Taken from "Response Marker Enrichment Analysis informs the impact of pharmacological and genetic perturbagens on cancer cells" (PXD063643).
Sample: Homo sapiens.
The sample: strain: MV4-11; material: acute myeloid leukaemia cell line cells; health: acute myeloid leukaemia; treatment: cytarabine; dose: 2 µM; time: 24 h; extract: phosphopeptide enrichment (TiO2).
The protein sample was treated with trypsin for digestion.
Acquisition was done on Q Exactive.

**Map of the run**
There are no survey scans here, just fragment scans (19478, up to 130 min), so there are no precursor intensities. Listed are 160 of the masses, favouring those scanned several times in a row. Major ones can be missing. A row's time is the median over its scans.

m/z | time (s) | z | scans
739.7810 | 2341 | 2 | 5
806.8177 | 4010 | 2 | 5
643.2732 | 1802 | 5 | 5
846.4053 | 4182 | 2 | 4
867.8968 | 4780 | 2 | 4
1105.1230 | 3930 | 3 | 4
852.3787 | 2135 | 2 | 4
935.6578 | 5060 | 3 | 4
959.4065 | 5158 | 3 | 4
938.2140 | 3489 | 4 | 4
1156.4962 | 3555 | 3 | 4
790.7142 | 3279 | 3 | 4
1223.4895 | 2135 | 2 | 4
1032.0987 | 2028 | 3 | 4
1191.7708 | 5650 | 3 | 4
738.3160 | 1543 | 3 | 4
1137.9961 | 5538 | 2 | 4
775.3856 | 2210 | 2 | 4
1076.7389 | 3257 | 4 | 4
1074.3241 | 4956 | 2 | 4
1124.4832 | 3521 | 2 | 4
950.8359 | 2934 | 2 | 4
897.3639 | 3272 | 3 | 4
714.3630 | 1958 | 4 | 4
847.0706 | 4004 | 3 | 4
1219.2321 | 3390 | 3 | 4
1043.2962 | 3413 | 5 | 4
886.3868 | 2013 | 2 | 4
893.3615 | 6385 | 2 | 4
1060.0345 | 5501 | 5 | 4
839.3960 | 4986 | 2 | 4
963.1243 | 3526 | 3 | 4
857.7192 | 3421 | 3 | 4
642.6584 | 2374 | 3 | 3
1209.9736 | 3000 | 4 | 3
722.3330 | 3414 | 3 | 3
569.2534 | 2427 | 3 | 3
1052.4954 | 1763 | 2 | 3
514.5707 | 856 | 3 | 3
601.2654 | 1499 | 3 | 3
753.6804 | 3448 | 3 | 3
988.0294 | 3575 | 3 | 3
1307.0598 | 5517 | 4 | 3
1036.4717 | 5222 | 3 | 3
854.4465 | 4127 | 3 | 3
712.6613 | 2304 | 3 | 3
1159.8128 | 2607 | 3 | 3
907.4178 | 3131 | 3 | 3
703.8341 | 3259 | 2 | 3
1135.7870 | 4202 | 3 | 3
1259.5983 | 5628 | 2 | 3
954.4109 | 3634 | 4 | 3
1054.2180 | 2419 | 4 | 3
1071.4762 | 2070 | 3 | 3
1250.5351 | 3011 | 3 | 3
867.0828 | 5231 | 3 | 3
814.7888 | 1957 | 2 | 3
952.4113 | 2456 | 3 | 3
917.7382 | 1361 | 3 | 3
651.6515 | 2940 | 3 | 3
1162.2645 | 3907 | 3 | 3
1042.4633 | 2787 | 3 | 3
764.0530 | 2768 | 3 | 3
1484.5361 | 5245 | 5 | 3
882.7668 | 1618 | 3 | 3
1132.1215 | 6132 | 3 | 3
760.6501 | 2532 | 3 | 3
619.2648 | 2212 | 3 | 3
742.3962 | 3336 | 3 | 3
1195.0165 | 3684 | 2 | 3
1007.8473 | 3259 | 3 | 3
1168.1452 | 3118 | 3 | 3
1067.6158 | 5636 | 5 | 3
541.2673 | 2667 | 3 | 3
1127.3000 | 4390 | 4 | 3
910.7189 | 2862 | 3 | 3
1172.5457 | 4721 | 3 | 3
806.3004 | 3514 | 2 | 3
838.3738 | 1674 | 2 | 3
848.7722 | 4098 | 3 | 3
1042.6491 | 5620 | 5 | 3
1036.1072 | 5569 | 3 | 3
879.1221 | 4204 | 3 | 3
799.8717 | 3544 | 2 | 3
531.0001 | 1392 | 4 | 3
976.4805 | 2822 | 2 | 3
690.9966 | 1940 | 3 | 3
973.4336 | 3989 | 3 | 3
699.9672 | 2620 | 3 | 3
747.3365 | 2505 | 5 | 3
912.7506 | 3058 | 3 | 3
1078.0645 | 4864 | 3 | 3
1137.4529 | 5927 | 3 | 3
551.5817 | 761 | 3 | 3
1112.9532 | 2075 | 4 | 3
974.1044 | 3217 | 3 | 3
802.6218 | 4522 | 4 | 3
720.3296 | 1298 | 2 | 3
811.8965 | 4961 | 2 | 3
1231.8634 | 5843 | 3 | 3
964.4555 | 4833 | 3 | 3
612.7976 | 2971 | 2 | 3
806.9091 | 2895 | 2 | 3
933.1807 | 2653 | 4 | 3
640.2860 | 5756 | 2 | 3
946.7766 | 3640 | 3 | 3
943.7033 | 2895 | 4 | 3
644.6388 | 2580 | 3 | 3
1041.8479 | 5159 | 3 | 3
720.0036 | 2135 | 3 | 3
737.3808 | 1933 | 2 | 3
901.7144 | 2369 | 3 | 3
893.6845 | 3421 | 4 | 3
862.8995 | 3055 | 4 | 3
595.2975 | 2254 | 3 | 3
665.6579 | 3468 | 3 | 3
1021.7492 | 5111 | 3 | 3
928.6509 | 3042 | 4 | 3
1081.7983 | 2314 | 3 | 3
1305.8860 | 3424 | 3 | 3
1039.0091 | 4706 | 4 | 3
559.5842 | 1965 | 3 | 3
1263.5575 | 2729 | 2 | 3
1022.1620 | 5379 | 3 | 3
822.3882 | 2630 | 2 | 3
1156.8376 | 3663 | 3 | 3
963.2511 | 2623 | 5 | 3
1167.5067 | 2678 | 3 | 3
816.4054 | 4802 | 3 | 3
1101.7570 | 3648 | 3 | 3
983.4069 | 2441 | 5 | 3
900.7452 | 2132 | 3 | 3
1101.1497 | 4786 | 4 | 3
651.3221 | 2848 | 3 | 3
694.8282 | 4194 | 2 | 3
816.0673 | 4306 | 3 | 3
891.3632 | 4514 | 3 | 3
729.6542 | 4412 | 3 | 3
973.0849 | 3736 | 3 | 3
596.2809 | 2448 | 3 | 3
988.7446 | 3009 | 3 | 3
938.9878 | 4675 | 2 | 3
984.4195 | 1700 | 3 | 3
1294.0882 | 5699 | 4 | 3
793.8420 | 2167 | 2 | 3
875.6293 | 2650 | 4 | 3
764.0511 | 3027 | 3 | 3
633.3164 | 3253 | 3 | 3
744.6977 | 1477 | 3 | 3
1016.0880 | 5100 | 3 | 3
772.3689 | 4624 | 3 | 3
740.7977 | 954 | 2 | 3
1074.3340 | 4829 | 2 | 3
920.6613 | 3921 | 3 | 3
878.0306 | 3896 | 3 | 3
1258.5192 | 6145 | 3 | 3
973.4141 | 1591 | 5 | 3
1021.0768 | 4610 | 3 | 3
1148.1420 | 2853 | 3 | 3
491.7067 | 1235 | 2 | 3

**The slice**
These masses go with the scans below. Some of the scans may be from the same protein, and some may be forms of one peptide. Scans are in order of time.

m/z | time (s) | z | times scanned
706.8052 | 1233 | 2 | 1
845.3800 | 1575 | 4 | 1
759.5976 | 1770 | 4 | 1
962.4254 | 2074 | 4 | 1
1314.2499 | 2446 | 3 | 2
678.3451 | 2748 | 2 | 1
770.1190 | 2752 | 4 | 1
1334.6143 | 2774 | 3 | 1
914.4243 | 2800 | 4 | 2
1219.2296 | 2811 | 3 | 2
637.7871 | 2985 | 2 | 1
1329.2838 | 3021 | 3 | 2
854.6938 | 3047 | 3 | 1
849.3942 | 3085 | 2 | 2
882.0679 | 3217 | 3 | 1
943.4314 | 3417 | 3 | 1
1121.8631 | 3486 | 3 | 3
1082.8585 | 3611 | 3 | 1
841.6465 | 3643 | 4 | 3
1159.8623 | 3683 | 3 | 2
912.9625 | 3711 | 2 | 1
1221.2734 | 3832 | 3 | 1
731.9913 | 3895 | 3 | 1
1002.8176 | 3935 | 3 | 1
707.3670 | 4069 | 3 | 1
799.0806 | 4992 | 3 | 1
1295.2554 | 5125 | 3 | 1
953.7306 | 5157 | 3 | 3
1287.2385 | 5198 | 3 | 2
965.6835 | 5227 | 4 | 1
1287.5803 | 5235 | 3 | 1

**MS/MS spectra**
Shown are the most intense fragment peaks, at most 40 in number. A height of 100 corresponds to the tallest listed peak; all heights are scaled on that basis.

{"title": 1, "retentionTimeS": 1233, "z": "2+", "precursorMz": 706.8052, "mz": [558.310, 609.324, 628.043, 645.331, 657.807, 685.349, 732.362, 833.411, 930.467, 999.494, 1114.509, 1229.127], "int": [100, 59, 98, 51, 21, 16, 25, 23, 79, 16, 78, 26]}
Call: SLDS[Phospho]PTSSPGAGTR, 99%
From: GEM-interacting protein (GMIP, Q9P107)
Peaks accounted for:
  645.331 y7
  657.807 precursor-98^2
  732.362 y8
  833.411 y9
  930.467 y10
  999.494 y11-98
  1114.509 y12-98

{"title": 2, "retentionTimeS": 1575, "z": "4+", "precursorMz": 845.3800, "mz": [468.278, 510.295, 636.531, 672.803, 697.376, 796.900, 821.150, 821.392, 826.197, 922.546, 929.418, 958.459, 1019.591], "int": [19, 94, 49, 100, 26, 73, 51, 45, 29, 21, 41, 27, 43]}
Call: S[Phospho]LENETLNKEEDC[Carbamidomethyl]HS[Phospho]PTSKPPKPDQPLK, 20%; else SLENETLNKEEDC[Carbamidomethyl]HS[Phospho]PTS[Phospho]KPPKPDQPLK, 10%; else SLENET[Phospho]LNKEEDC[Carbamidomethyl]HS[Phospho]PTSKPPKPDQPLK, 10%; else SLENETLNKEEDC[Carbamidomethyl]HS[Phospho]PT[Phospho]SKPPKPDQPLK, 5%
The doubt is over which residue is modified.
From: Eukaryotic translation initiation factor 4B (EIF4B, P23588), if the peptide is right
Peaks accounted for (best match):
  468.278 y4-17
  510.295 y9^2
  697.376 y6
  922.546 y8
  1019.591 y9

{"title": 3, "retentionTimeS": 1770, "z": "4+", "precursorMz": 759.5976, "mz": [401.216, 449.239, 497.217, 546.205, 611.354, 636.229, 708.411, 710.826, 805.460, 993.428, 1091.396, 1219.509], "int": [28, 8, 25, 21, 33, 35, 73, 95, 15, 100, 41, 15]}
Call: HNIAGTTHSGAEKDVDVSEDS[Phospho]PPPLPER, 40%; else HNIAGTTHSGAEKDVDVS[Phospho]EDSPPPLPER, 5%; else HNIAGTTHS[Phospho]GAEKDVDVSEDSPPPLPER, 5%
The doubt is over which residue is modified.
From: Tyrosine-protein phosphatase non-receptor type 12 (PTPN12, Q05209), if the peptide is right
Peaks accounted for (best match):
  401.216 y3
  611.354 y5
  708.411 y6
  805.460 y7

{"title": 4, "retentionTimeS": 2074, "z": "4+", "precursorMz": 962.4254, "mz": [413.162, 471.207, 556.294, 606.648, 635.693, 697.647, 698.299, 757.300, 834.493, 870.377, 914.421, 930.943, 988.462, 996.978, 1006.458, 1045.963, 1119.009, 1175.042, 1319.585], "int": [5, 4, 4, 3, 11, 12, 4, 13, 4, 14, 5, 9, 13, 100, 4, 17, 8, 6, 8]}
Call: unassigned

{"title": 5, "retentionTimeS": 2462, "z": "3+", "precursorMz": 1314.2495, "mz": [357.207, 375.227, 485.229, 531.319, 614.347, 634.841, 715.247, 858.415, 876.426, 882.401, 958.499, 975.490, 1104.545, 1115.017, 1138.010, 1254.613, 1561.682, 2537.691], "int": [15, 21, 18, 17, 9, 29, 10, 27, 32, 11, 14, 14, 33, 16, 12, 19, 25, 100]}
Call: VQGEAVSNIQENTQT[Phospho]PTVQEESEEEEVDETGVEVK, 30%; else VQGEAVSNIQENTQTPTVQEES[Phospho]EEEEVDETGVEVK, 15%; else VQGEAVS[Phospho]NIQENTQTPTVQEESEEEEVDETGVEVK, 5%; else VQGEAVSNIQENTQTPT[Phospho]VQEESEEEEVDETGVEVK, 5%
The doubt is over which residue is modified.
From: Nascent polypeptide-associated complex subunit alpha (NACA, Q13765), if the peptide is right
Peaks accounted for (best match):
  357.207 y3-18
  375.227 y3
  485.229 b5
  531.319 y5
  614.347 y6-18
  858.415 y8-18
  876.426 y8
  975.490 y9
  1104.545 y10
  1561.682 y14-17

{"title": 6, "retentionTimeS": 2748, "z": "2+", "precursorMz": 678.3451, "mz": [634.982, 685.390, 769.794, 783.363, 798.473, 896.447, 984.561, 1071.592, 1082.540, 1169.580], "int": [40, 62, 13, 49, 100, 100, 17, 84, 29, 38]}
Call: SVSSVLSSLT[Phospho]PAK, 60%; else SVSSVLSS[Phospho]LTPAK, 20%; else SVSSVLS[Phospho]SLTPAK, 10%
The doubt is over which residue is modified.
From: Metastasis-associated protein MTA1 (MTA1, Q13330)
Peaks accounted for (best match):
  685.390 y7-98
  783.363 y7
  798.473 y8-98
  896.447 y8
  984.561 y10-98
  1071.592 y11-98
  1082.540 y10
  1169.580 y11

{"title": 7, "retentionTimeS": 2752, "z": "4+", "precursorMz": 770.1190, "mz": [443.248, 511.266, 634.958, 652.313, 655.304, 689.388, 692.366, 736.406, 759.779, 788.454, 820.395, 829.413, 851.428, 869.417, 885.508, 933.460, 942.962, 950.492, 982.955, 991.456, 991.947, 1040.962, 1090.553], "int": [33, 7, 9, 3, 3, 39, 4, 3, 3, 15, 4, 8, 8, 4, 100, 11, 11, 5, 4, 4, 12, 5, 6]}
Call: VKEEHLDVAS[Phospho]PDKASS[Phospho]PELPVSVENIK, 60%; else VKEEHLDVAS[Phospho]PDKAS[Phospho]SPELPVSVENIK, 15%; else VKEEHLDVASPDKAS[Phospho]S[Phospho]PELPVSVENIK, 10%
The doubt is over which residue is modified.
From: Lethal(3)malignant brain tumor-like protein 2 (L3MBTL2, Q969R5)
Peaks accounted for (best match):
  443.248 y8^2
  511.266 b9^2
  689.388 y6
  736.406 b6
  788.454 y7
  851.428 b7
  885.508 y8
  933.460 b8-17
  950.492 b8
  991.456 b18-98^2
  1090.553 b10-98

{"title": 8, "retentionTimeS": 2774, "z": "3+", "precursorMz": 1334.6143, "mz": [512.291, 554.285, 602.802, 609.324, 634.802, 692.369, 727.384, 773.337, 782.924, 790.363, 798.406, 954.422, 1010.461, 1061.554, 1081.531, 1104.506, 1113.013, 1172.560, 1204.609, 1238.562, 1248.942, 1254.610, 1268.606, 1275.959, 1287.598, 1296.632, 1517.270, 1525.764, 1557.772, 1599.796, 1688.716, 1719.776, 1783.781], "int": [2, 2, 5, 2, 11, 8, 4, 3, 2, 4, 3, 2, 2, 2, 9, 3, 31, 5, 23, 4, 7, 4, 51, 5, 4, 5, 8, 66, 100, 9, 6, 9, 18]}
Call: NS[Phospho]PVTKT[Phospho]PPRDLPTIPGVTSPSSDEPPM[Oxidation]EASQSHLR, 40%; else NS[Phospho]PVT[Phospho]KTPPRDLPTIPGVTSPSSDEPPM[Oxidation]EASQSHLR, 10%
The doubt is over which residue is modified.
From: Eukaryotic translation initiation factor 4E-binding protein 1 (EIF4EBP1, Q13541), if the peptide is right
Peaks accounted for (best match):
  512.291 y4
  602.802 y11-64^2
  609.324 b6-98
  634.802 y11^2
  727.384 y6
  773.337 b13-18^2
  790.363 b7-98
  798.406 y7
  1104.506 y21-17^2
  1113.013 y21^2
  1204.609 y11-64
  1268.606 y11
  1525.764 y29-64^2
  1557.772 y29^2
  1719.776 y16-64
  1783.781 y16

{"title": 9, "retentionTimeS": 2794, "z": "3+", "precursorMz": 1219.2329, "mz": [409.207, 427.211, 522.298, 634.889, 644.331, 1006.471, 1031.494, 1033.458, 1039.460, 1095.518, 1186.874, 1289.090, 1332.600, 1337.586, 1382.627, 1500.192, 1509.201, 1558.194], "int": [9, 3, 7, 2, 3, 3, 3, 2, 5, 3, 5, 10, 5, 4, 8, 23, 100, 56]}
Call: DLPTIPGVTSPSSDEPPMEASQSHLRNS[Phospho]PEDKR picked at isotope +1, 35%; else DLPTIPGVTSPSSDEPPMEASQS[Phospho]HLRNSPEDKR picked at isotope +1, 10%; else DLPTIPGVTSPSSDEPPMEAS[Phospho]QSHLRNSPEDKR picked at isotope +1, 10%
The doubt is over which residue is modified.
From: Eukaryotic translation initiation factor 4E-binding protein 1 (EIF4EBP1, Q13541), if the peptide is right
Peaks accounted for (best match):
  409.207 b4-18
  427.211 b4
  522.298 b5-18
  644.331 y5
  1095.518 y19-98^2
  1337.586 y23^2
  1382.627 y25-98^2
  1509.201 y28-98^2
  1558.194 y28^2

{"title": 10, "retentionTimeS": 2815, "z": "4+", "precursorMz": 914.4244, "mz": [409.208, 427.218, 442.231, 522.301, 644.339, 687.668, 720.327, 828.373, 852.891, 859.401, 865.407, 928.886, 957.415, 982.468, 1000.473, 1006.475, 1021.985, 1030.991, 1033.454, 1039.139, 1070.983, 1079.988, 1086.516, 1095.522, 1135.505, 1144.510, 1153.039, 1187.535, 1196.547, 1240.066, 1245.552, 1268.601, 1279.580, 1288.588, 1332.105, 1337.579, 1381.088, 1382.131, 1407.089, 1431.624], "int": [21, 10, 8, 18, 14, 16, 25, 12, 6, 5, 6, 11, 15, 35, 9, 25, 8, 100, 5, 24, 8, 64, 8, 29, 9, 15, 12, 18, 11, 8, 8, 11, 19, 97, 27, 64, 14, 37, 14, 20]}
Call: DLPTIPGVTSPSSDEPPMEASQSHLRNS[Phospho]PEDKR, 60%; else DLPTIPGVTSPSSDEPPMEASQS[Phospho]HLRNSPEDKR, 15%; else DLPTIPGVTSPSSDEPPMEAS[Phospho]QSHLRNSPEDKR, 15%
The doubt is over which residue is modified.
From: Eukaryotic translation initiation factor 4E-binding protein 1 (EIF4EBP1, Q13541)
Peaks accounted for (best match):
  409.208 b4-18
  427.218 b4
  442.231 int(PGVTS)
  644.339 y5
  720.327 y18^3
  852.891 y14^2
  982.468 y17-98^2
  1030.991 y18-98^2
  1039.139 y28^3
  1070.983 y18-18^2
  1079.988 y18^2
  1095.522 y19-98^2
  1135.505 y19-18^2
  1144.510 y19^2
  1153.039 y20-98^2
  1196.547 y21-98^2
  1240.066 y22-98^2
  1245.552 y21^2
  1288.588 y23-98^2
  1332.105 y24-98^2
  1337.579 y23^2
  1381.088 y24^2
  1431.624 y25^2

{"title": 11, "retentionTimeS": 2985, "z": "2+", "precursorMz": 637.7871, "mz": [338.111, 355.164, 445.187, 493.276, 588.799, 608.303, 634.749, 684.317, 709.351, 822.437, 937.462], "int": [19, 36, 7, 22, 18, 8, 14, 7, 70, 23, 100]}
Call: S[Phospho]GIDITDFQAK, 99%
From: Nuclear pore complex protein Nup153 (NUP153, P49790)
Peaks accounted for:
  338.111 b3
  355.164 b4-98
  493.276 y4
  588.799 precursor-98^2
  608.303 y5
  684.317 b7-98
  709.351 y6
  822.437 y7
  937.462 y8

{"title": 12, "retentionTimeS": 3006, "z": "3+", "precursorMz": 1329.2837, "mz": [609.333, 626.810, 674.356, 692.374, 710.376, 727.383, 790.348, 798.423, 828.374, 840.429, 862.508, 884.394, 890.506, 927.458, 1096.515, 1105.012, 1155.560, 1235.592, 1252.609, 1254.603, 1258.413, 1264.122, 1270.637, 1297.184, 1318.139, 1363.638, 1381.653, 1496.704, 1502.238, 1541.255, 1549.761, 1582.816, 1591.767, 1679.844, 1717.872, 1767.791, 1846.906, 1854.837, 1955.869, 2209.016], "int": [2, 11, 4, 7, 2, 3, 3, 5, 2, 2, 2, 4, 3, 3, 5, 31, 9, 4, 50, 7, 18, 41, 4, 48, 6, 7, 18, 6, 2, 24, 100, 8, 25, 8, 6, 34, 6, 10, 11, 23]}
Call: NS[Phospho]PVTKT[Phospho]PPRDLPTIPGVTSPSSDEPPMEASQSHLR, 70%; else NSPVT[Phospho]KT[Phospho]PPRDLPTIPGVTSPSSDEPPMEASQSHLR, 10%; else NS[Phospho]PVT[Phospho]KTPPRDLPTIPGVTSPSSDEPPMEASQSHLR, 5%
The doubt is over which residue is modified.
From: Eukaryotic translation initiation factor 4E-binding protein 1 (EIF4EBP1, Q13541)
Peaks accounted for (best match):
  609.333 b6-98
  626.810 y11^2
  727.383 y6
  790.348 b7-98
  798.423 y7
  840.429 b15-98^2
  884.394 y16^2
  927.458 y8
  1096.515 y21-17^2
  1105.012 y21^2
  1155.560 y10
  1235.592 y11-17
  1252.609 y11
  1363.638 y12-18
  1381.653 y12
  1541.255 y29-17^2
  1549.761 y29^2
  1679.844 b15-98
  1767.791 y16
  1854.837 y17
  1955.869 y18
  2209.016 y21

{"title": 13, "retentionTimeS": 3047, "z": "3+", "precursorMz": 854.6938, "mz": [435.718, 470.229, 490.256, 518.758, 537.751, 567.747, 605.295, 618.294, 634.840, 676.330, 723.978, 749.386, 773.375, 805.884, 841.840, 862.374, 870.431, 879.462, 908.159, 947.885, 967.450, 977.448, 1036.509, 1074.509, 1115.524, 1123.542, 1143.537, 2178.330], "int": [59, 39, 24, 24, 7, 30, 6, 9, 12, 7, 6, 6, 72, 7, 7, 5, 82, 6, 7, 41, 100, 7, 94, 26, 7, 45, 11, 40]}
Call: DASAQQDSYEFVSPS[Phospho]PPADVSER, 90%
From: BRCA1-associated RING domain protein 1 (BARD1, Q99728)
Peaks accounted for:
  435.718 y8^2
  470.229 y9-98^2
  490.256 y4
  518.758 y10-98^2
  567.747 y10^2
  605.295 y5
  676.330 y6
  773.375 y7
  870.431 y8
  1036.509 y10-98
  1123.542 y11-98

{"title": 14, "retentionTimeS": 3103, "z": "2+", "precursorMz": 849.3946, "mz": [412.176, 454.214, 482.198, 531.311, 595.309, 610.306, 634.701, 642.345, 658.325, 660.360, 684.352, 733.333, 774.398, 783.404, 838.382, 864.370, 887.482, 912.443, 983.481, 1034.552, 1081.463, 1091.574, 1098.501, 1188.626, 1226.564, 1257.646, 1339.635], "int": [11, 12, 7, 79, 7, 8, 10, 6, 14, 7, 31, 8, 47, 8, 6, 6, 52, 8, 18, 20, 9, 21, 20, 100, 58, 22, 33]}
Call: DVQS[Phospho]PGFLNEPLSSK, 99%
From: Outer kinetochore KNL1 complex subunit KNL1 (KNL1, Q8NG31)
Peaks accounted for:
  531.311 y5
  642.345 y6-18
  660.360 y6
  733.333 y13-18^2
  774.398 y7
  887.482 y8
  1034.552 y9
  1091.574 y10
  1188.626 y11
  1257.646 y12-98

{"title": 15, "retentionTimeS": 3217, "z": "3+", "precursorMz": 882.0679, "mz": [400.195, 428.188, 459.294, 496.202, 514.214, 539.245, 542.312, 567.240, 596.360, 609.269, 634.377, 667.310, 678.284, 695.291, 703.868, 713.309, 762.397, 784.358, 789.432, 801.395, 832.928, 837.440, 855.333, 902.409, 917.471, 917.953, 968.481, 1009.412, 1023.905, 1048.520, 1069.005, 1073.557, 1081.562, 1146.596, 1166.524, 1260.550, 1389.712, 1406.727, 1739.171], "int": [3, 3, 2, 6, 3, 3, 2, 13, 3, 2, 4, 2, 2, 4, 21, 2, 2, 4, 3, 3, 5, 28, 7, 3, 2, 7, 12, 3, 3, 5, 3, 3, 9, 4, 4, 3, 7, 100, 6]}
Call: SS[Phospho]IEDAQC[Carbamidomethyl]PGLPDLIEENHVVNK, 45%; else S[Phospho]SIEDAQC[Carbamidomethyl]PGLPDLIEENHVVNK, 45%
The doubt is over which residue is modified.
From: Disks large-associated protein 5 (DLGAP5, Q15398)
Peaks accounted for (best match):
  459.294 y4
  514.214 b5-98
  596.360 y5
  703.868 y12^2
  713.309 b7-98
  837.440 y15^2
  917.471 y16^2
  968.481 y8
  1081.562 y9
  1389.712 y12-17
  1406.727 y12

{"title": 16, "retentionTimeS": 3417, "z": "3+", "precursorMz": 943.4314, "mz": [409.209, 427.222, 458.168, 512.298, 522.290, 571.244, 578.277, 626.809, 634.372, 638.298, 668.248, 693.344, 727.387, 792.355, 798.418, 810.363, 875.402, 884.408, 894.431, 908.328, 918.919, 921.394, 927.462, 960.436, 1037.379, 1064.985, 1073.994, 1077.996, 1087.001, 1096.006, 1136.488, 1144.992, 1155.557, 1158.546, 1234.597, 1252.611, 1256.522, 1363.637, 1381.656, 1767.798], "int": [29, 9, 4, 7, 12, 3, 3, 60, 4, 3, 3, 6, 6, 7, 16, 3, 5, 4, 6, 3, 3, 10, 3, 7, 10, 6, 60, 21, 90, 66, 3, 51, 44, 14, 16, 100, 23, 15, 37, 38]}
Call: DLPTIPGVTS[Phospho]PSSDEPPMEASQSHLR, 95%
From: Eukaryotic translation initiation factor 4E-binding protein 1 (EIF4EBP1, Q13541)
Peaks accounted for:
  409.209 b4-18
  427.222 b4
  512.298 y4
  522.290 b5-18
  578.277 y10^2
  626.809 y11^2
  727.387 y6
  792.355 y14^2
  798.418 y7
  875.402 y16-18^2
  884.408 y16^2
  918.919 y17-98^2
  927.462 y8
  1096.006 y21-98^2
  1136.488 y21-17^2
  1144.992 y21^2
  1155.557 y10
  1158.546 b11
  1234.597 y11-18
  1252.611 y11
  1363.637 y12-18
  1381.656 y12
  1767.798 y16

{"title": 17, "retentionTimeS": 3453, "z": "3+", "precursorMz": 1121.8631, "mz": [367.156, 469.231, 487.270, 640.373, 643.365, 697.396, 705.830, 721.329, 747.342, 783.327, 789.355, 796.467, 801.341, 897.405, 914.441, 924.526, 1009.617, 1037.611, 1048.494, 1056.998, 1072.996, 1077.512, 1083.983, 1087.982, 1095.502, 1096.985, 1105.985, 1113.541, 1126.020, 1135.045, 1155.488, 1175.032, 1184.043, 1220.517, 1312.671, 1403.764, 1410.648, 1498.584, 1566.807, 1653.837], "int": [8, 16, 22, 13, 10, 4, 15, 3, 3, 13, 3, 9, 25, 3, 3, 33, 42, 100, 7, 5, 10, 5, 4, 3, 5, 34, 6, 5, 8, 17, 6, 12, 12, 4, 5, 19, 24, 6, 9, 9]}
Call: RVVLGDGVQLPPGDYSTTPGGTLFS[Phospho]TT[Phospho]PGGTR, 30%; else RVVLGDGVQLPPGDYSTTPGGT[Phospho]LFSTT[Phospho]PGGTR, 15%; else RVVLGDGVQLPPGDYSTTPGGTLFST[Phospho]T[Phospho]PGGTR, 10%; else RVVLGDGVQLPPGDYSTTPGGT[Phospho]LFS[Phospho]TTPGGTR, 10%
The doubt is over which residue is modified.
From: Eukaryotic translation initiation factor 4E-binding protein 1 (EIF4EBP1, Q13541), if the peptide is right
Peaks accounted for (best match):
  487.270 y5
  640.373 b6
  697.396 b7
  705.830 y14-98^2
  796.467 b8
  924.526 b9
  1009.617 a10
  1037.611 b10
  1155.488 y22-17^2
  1220.517 y23^2
  1403.764 b14
  1410.648 y14-98
  1566.807 b15
  1653.837 b16

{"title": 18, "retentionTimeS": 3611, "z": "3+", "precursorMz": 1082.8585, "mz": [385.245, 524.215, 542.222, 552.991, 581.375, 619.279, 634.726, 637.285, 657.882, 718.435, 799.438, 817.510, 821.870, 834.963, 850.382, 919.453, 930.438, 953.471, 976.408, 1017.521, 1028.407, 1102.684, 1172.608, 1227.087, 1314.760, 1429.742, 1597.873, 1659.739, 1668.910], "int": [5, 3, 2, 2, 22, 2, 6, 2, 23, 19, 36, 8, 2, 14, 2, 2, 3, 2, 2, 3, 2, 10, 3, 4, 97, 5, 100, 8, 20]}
Call: SSSSQTLTQFDS[Phospho]NIAPADPDTAIVHPVPIR picked at isotope +2, 25%; else SSSS[Phospho]QTLTQFDSNIAPADPDTAIVHPVPIR picked at isotope +2, 15%; else SSS[Phospho]SQTLTQFDSNIAPADPDTAIVHPVPIR picked at isotope +2, 10%; else SS[Phospho]SSQTLTQFDSNIAPADPDTAIVHPVPIR picked at isotope +2, 10%
The doubt is over which residue is modified.
From: RalBP1-associated Eps domain-containing protein 1 (REPS1, Q96D71), if the peptide is right
Peaks accounted for (best match):
  385.245 int(TAIV)
  581.375 y5
  657.882 y12^2
  718.435 y6
  799.438 y15^2
  817.510 y7
  834.963 y16^2
  1102.684 y10
  1227.087 y22^2
  1314.760 y12
  1597.873 y15
  1668.910 y16

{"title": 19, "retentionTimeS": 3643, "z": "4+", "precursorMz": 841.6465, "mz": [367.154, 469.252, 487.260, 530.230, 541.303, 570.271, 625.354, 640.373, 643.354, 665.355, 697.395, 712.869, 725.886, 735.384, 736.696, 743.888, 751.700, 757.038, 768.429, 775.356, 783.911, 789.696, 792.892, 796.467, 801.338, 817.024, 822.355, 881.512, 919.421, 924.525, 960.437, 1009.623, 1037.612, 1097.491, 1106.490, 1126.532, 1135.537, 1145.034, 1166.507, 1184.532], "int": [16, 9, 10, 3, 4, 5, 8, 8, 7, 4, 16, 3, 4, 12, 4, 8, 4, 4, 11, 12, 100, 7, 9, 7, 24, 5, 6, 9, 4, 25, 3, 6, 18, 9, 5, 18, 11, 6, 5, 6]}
Call: RVVLGDGVQLPPGDYSTT[Phospho]PGGTLFSTT[Phospho]PGGTR, 15%; else RVVLGDGVQLPPGDYSTTPGGTLFS[Phospho]TT[Phospho]PGGTR, 10%; else RVVLGDGVQLPPGDYSTTPGGTLFST[Phospho]T[Phospho]PGGTR, 5%
The doubt is over which residue is modified.
From: Eukaryotic translation initiation factor 4E-binding protein 1 (EIF4EBP1, Q13541), if the peptide is right
Peaks accounted for (best match):
  469.252 y5-18
  487.260 y5
  640.373 b6
  697.395 b7
  783.911 b15^2
  796.467 b8
  924.525 b9
  1037.612 b10

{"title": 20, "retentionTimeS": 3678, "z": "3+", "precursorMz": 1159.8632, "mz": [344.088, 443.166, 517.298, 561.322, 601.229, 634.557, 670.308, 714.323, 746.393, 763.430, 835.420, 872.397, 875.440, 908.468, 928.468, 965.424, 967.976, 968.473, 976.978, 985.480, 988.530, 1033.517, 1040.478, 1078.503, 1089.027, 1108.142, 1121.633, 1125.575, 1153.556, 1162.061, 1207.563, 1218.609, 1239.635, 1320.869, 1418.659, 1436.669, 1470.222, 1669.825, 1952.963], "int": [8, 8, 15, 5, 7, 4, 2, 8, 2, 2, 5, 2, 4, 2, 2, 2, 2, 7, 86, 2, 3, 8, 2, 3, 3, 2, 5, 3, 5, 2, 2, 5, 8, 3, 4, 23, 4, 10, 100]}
Call: NC[Carbamidomethyl]S[Phospho]VTGIDDLEQIPADTTDINHLETQPVSSK, 80%; else NC[Carbamidomethyl]SVT[Phospho]GIDDLEQIPADTTDINHLETQPVSSK, 20%
The doubt is over which residue is modified.
From: Outer kinetochore KNL1 complex subunit KNL1 (KNL1, Q8NG31)
Peaks accounted for (best match):
  443.166 b4-98
  517.298 y5
  601.229 b6-98
  714.323 b7-98
  746.393 y7
  835.420 y15^2
  875.440 y8
  928.468 y17^2
  967.976 y18-18^2
  968.473 y18-17^2
  976.978 y18^2
  988.530 y9
  1033.517 y19^2
  1089.027 y20-17^2
  1125.575 y10
  1153.556 y21-17^2
  1162.061 y21^2
  1218.609 y22^2
  1239.635 y11
  1669.825 y15
  1952.963 y18

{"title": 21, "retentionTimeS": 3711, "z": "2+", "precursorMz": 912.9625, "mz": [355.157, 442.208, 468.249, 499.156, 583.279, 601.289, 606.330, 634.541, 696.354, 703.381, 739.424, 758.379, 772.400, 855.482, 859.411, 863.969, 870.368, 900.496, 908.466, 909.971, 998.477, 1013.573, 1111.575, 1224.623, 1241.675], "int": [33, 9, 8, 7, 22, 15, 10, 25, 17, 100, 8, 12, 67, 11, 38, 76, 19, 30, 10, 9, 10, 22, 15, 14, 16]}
Call: EGSVLDILKS[Phospho]PGFASPK, 90%
From: Nuclear pore complex protein Nup153 (NUP153, P49790)
Peaks accounted for:
  355.157 b4-18
  468.249 b5-18
  583.279 b6-18
  601.289 b6
  606.330 y6
  696.354 b7-18
  703.381 y7
  772.400 y8-98
  863.969 precursor-98^2
  870.368 y8
  900.496 y9-98
  998.477 y9
  1013.573 y10-98
  1111.575 y10
  1224.623 y11
  1241.675 y12-98

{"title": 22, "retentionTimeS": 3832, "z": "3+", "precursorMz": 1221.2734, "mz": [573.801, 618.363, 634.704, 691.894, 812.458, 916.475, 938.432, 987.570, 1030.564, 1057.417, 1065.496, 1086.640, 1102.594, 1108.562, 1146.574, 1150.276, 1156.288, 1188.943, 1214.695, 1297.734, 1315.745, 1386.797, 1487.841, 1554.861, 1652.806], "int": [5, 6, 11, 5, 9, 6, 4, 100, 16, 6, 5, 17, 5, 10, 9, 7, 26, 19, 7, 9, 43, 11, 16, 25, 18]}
Call: TAS[Phospho]PLPLRPDAPVEKS[Phospho]PEETATQVPSLESLTLK, 60%; else T[Phospho]ASPLPLRPDAPVEKS[Phospho]PEETATQVPSLESLTLK, 25%
The doubt is over which residue is modified.
From: Chromodomain-helicase-DNA-binding protein 8 (CHD8, Q9HCK8)
Peaks accounted for (best match):
  916.475 b8
  987.570 y9
  1030.564 b10-98
  1086.640 y10
  1214.695 y11
  1297.734 b13-98
  1315.745 y12
  1386.797 y13
  1487.841 y14
  1554.861 b15-98
  1652.806 b31-98^2

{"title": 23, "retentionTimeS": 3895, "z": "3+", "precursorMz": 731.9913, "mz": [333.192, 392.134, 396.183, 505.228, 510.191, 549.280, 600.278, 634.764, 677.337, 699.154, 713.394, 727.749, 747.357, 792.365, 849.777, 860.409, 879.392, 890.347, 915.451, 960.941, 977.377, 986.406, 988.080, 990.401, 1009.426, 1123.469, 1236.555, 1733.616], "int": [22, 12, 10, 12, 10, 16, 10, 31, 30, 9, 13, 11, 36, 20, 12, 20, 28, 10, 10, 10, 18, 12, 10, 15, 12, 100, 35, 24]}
Call: LIEDEFIIDESDQS[Phospho]FASR, 85%; else LIEDEFIIDESDQSFAS[Phospho]R, 15%
The doubt is over which residue is modified.
From: Centromere protein C (CENPC, Q03188)
Peaks accounted for (best match):
  333.192 y3
  505.228 int(DEFI)
  549.280 y5-98
  600.278 b5
  677.337 y6-98
  747.357 b6
  792.365 y7-98
  879.392 y8-98
  890.347 y7
  977.377 y8
  1123.469 y10-98
  1236.555 y11-98

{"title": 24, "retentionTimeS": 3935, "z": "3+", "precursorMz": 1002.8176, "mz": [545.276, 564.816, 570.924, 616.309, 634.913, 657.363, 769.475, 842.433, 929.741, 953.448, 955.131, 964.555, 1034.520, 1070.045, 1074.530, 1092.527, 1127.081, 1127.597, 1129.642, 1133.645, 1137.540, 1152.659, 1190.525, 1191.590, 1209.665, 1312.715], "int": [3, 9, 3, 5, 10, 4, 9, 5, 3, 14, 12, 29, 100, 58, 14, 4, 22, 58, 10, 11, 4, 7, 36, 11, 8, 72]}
Call: no reliable match

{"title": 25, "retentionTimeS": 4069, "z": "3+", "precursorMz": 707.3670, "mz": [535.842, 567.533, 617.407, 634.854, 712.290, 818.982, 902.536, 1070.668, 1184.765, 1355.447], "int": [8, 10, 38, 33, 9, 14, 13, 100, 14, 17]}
Call: SMSVDLS[Phospho]HIPLKDPLLFK, 30%; else SMS[Phospho]VDLSHIPLKDPLLFK, 25%; else S[Phospho]MSVDLSHIPLKDPLLFK, 5%
The doubt is over which residue is modified.
From: Bridge-like lipid transfer protein family member 3B (BLTP3B, A0JNW5), if the peptide is right
Peaks accounted for (best match):
  535.842 y9^2
  617.407 y5
  902.536 y16-98^2
  1070.668 y9

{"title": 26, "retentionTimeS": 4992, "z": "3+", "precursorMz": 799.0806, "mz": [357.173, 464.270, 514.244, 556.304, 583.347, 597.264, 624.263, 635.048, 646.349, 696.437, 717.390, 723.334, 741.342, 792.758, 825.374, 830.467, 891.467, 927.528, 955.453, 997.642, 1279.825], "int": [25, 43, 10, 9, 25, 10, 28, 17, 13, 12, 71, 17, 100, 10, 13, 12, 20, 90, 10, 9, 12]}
Call: KAGLLVEDTLY[Phospho]QGLPAEVRDK, 30%; else KAGLLVEDT[Phospho]LYQGLPAEVRDK, 15%; else KAGLLVEDTLY[Phospho]QGPLAEVRDK, 15%
From: Volume-regulated anion channel subunit LRRC8E (LRRC8E, Q6NSJ5), if the peptide is right
Peaks accounted for (best match):
  464.270 b9^2
  646.349 y5
  717.390 y6
  927.528 b9

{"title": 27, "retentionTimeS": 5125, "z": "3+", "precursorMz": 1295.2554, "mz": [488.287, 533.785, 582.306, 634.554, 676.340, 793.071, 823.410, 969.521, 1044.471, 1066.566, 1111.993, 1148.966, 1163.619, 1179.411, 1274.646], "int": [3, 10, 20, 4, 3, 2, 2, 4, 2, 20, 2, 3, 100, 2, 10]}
Call: SVNEDDNPPS[Phospho]PIGGDMMDSLISQLQPPPQQQPFPK, 30%; else SVNEDDNPPSPIGGDMMDSLIS[Phospho]QLQPPPQQQPFPK, 15%; else SVNEDDNPPSPIGGDMMDS[Phospho]LISQLQPPPQQQPFPK, 10%
The doubt is over which residue is modified.
From: Mediator of RNA polymerase II transcription subunit 14 (MED14, O60244), if the peptide is right
Peaks accounted for (best match):
  488.287 y4
  533.785 y9^2
  582.306 y10^2
  676.340 int(PPPQQQ)
  969.521 y8
  1066.566 y9
  1163.619 y10
  1274.646 y11-17

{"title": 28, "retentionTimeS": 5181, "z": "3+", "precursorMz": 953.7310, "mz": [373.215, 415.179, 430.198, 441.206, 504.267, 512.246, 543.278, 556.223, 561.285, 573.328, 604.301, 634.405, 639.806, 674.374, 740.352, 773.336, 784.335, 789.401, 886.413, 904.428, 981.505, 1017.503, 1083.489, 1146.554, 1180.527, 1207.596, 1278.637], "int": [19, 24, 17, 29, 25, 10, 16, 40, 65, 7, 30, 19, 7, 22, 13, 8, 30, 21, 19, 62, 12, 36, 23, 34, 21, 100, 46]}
Call: [Gln->pyro-Glu]-QITQEEDDS[Phospho]DEEVAPENFFSLPEK, 40%; else [Gln->pyro-Glu]-QIT[Phospho]QEEDDSDEEVAPENFFSLPEK, 20%
The doubt is over which residue is modified.
From: Proline-rich protein PRCC (PRCC, Q92733), if the peptide is right
Peaks accounted for (best match):
  373.215 y3
  573.328 y5
  604.301 y10^2
  981.505 y8
  1207.596 y10
  1278.637 y11

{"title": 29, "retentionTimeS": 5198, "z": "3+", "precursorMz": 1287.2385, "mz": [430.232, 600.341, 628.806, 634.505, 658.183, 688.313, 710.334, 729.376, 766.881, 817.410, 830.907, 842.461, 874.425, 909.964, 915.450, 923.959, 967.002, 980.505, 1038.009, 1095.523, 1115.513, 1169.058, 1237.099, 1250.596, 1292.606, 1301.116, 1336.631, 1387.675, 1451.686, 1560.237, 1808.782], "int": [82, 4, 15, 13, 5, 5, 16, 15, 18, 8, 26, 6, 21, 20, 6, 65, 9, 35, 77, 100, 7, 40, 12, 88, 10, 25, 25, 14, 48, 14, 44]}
Call: NRPEERPTFEYIQSVLDDFYTATESQY[Phospho]QQQP, 98%
From: Tyrosine-protein kinase HCK (HCK, P08631)
Peaks accounted for:
  628.806 b10^2
  710.334 b11^2
  766.881 b12^2
  830.907 b13^2
  874.425 b14^2
  915.450 b15-17^2
  923.959 b15^2
  980.505 b8
  1038.009 b17^2
  1095.523 b18^2
  1169.058 b19^2
  1250.596 b20^2
  1292.606 b21-17^2
  1301.116 b21^2
  1336.631 b22^2
  1451.686 b24^2
  1808.782 b29^2

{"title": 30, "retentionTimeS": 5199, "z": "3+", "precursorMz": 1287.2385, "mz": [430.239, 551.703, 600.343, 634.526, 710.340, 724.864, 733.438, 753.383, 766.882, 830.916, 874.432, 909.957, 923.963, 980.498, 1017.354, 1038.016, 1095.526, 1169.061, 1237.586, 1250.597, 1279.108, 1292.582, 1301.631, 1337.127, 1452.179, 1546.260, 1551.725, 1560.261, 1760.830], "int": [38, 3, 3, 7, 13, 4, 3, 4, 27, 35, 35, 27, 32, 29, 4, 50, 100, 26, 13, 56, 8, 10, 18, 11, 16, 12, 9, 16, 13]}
The same precursor as scan 29 and at about the same time. Shared peaks include scan 29's b12^2, b13^2, b14^2, b15^2, b17^2, b18^2, b19^2 and b20^2.
Call: NRPEERPTFEYIQSVLDDFYTATESQY[Phospho]QQQP, 75%; else NRPEERPTFEYIQSVLDDFY[Phospho]TATESQYQQQP, 5%
The doubt is over which residue is modified.
From: Tyrosine-protein kinase HCK (HCK, P08631), if the peptide is right
Peaks accounted for (best match):
  710.340 b11^2
  766.882 b12^2
  830.916 b13^2
  874.432 b14^2
  923.963 b15^2
  980.498 b8
  1038.016 b17^2
  1095.526 b18^2
  1169.061 b19^2
  1250.597 b20^2

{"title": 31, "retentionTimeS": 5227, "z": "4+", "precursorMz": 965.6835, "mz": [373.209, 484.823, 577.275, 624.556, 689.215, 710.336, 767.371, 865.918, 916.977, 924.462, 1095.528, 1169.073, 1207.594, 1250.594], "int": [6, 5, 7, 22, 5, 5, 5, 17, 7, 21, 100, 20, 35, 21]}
Call: NRPEERPTFEYIQSVLDDFYTATES[Phospho]QYQQQP, 20%; else NRPEERPTFEYIQSVLDDFYTATESQY[Phospho]QQQP, 15%; else NRPEERPTFEYIQSVLDDFYT[Phospho]ATESQYQQQP, 10%; else NRPEERPTFEYIQSVLDDFYTAT[Phospho]ESQYQQQP, 10%
The doubt is over which residue is modified.
From: Tyrosine-protein kinase HCK (HCK, P08631), if the peptide is right
Peaks accounted for (best match):
  710.336 b11^2
  865.918 b14-17^2
  1095.528 b18^2
  1169.073 b19^2
  1250.594 b20^2

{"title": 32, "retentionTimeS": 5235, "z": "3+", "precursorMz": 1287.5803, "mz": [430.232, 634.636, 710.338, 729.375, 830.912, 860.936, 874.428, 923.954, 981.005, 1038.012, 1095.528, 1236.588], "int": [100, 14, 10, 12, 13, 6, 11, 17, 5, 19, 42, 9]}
Call: NRPEERPTFEYIQSVLDDFYTATESQY[Phospho]QQQP picked at isotope +1, 20%; else NRPEERPTFEYIQSVLDDFY[Phospho]TATESQYQQQP picked at isotope +1, 15%; else NRPEERPTFEYIQSVLDDFYTATES[Phospho]QYQQQP picked at isotope +1, 10%; else NRPEERPTFEYIQSVLDDFYTAT[Phospho]ESQYQQQP picked at isotope +1, 5%
The doubt is over which residue is modified.
From: Tyrosine-protein kinase HCK (HCK, P08631), if the peptide is right
Peaks accounted for (best match):
  710.338 b11^2
  830.912 b13^2
  874.428 b14^2
  923.954 b15^2
  1038.012 b17^2
  1095.528 b18^2

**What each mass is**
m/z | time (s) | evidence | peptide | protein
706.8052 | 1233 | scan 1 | SLDS[Phospho]PTSSPGAGTR | GMIP
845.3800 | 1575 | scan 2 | S[Phospho]LENETLNKEEDC[Carbamidomethyl]HS[Phospho]PTSKPPKPDQPLK (only a guess) | EIF4B, if the peptide is right
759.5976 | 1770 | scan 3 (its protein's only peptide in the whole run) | HNIAGTTHSGAEKDVDVSEDS[Phospho]PPPLPER (only a guess) | PTPN12, if the peptide is right (rests on one peptide)
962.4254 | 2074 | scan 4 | no label | -
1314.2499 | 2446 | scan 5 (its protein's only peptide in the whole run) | VQGEAVSNIQENTQT[Phospho]PTVQEESEEEEVDETGVEVK (only a guess) | NACA, if the peptide is right (rests on one peptide)
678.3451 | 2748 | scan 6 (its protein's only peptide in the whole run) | SVSSVLSSLT[Phospho]PAK (site uncertain) | MTA1 (rests on one peptide)
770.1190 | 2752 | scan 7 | VKEEHLDVAS[Phospho]PDKASS[Phospho]PELPVSVENIK (site uncertain) | L3MBTL2
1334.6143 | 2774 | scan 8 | NS[Phospho]PVTKT[Phospho]PPRDLPTIPGVTSPSSDEPPM[Oxidation]EASQSHLR (only a guess) | EIF4EBP1, if the peptide is right
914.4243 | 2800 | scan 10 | DLPTIPGVTSPSSDEPPMEASQSHLRNS[Phospho]PEDKR (site uncertain) | EIF4EBP1
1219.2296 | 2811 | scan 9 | DLPTIPGVTSPSSDEPPMEASQSHLRNS[Phospho]PEDKR picked at isotope +1 (only a guess) | EIF4EBP1, if the peptide is right
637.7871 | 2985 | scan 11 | S[Phospho]GIDITDFQAK | NUP153
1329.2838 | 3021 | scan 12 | NS[Phospho]PVTKT[Phospho]PPRDLPTIPGVTSPSSDEPPMEASQSHLR (site uncertain) | EIF4EBP1
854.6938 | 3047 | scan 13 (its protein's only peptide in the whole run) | DASAQQDSYEFVSPS[Phospho]PPADVSER | BARD1 (rests on one peptide)
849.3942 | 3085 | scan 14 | DVQS[Phospho]PGFLNEPLSSK | KNL1
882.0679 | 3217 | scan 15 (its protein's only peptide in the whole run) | SS[Phospho]IEDAQC[Carbamidomethyl]PGLPDLIEENHVVNK (site uncertain) | DLGAP5 (rests on one peptide)
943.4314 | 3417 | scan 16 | DLPTIPGVTS[Phospho]PSSDEPPMEASQSHLR | EIF4EBP1
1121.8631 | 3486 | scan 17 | RVVLGDGVQLPPGDYSTTPGGTLFS[Phospho]TT[Phospho]PGGTR (only a guess) | EIF4EBP1, if the peptide is right
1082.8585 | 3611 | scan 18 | SSSSQTLTQFDS[Phospho]NIAPADPDTAIVHPVPIR picked at isotope +2 (only a guess) | REPS1, if the peptide is right
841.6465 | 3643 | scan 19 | RVVLGDGVQLPPGDYSTT[Phospho]PGGTLFSTT[Phospho]PGGTR (only a guess) | EIF4EBP1, if the peptide is right
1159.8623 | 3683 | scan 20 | NC[Carbamidomethyl]S[Phospho]VTGIDDLEQIPADTTDINHLETQPVSSK (site uncertain) | KNL1
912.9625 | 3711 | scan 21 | EGSVLDILKS[Phospho]PGFASPK | NUP153
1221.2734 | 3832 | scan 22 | TAS[Phospho]PLPLRPDAPVEKS[Phospho]PEETATQVPSLESLTLK (site uncertain) | CHD8
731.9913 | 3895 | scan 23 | LIEDEFIIDESDQS[Phospho]FASR (site uncertain) | CENPC
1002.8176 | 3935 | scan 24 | no label | -
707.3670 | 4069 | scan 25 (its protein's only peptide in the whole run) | SMSVDLS[Phospho]HIPLKDPLLFK (only a guess) | BLTP3B, if the peptide is right (rests on one peptide)
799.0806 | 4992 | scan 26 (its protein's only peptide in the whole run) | KAGLLVEDTLY[Phospho]QGLPAEVRDK (only a guess) | LRRC8E, if the peptide is right (rests on one peptide)
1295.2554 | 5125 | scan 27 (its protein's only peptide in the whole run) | SVNEDDNPPS[Phospho]PIGGDMMDSLISQLQPPPQQQPFPK (only a guess) | MED14, if the peptide is right (rests on one peptide)
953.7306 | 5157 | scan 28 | [Gln->pyro-Glu]-QITQEEDDS[Phospho]DEEVAPENFFSLPEK (only a guess) | PRCC, if the peptide is right
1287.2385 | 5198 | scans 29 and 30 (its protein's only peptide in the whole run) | NRPEERPTFEYIQSVLDDFYTATESQY[Phospho]QQQP | HCK (rests on one peptide)
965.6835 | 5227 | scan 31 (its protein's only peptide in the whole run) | NRPEERPTFEYIQSVLDDFYTATES[Phospho]QYQQQP (only a guess) | HCK, if the peptide is right (rests on one peptide)
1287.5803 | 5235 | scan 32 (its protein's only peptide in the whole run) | NRPEERPTFEYIQSVLDDFYTATESQY[Phospho]QQQP picked at isotope +1 (only a guess) | HCK, if the peptide is right (rests on one peptide)

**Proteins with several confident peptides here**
- Scans 10, 12 and 16: 3 peptides of Eukaryotic translation initiation factor 4E-binding protein 1 (EIF4EBP1, Q13541). These scans cover residues 64-106 of its 118 residues. Scans 8, 9, 17 and 19 may belong here too.
- Scans 11 and 21: 2 peptides of Nuclear pore complex protein Nup153 (NUP153, P49790). These scans cover residues 343-353 and 605-621 of its 1475 residues.
- Scans 14 and 20: 2 peptides of Outer kinetochore KNL1 complex subunit KNL1 (KNL1, Q8NG31). These scans cover residues 1073-1087 and 1688-1718 of its 2342 residues.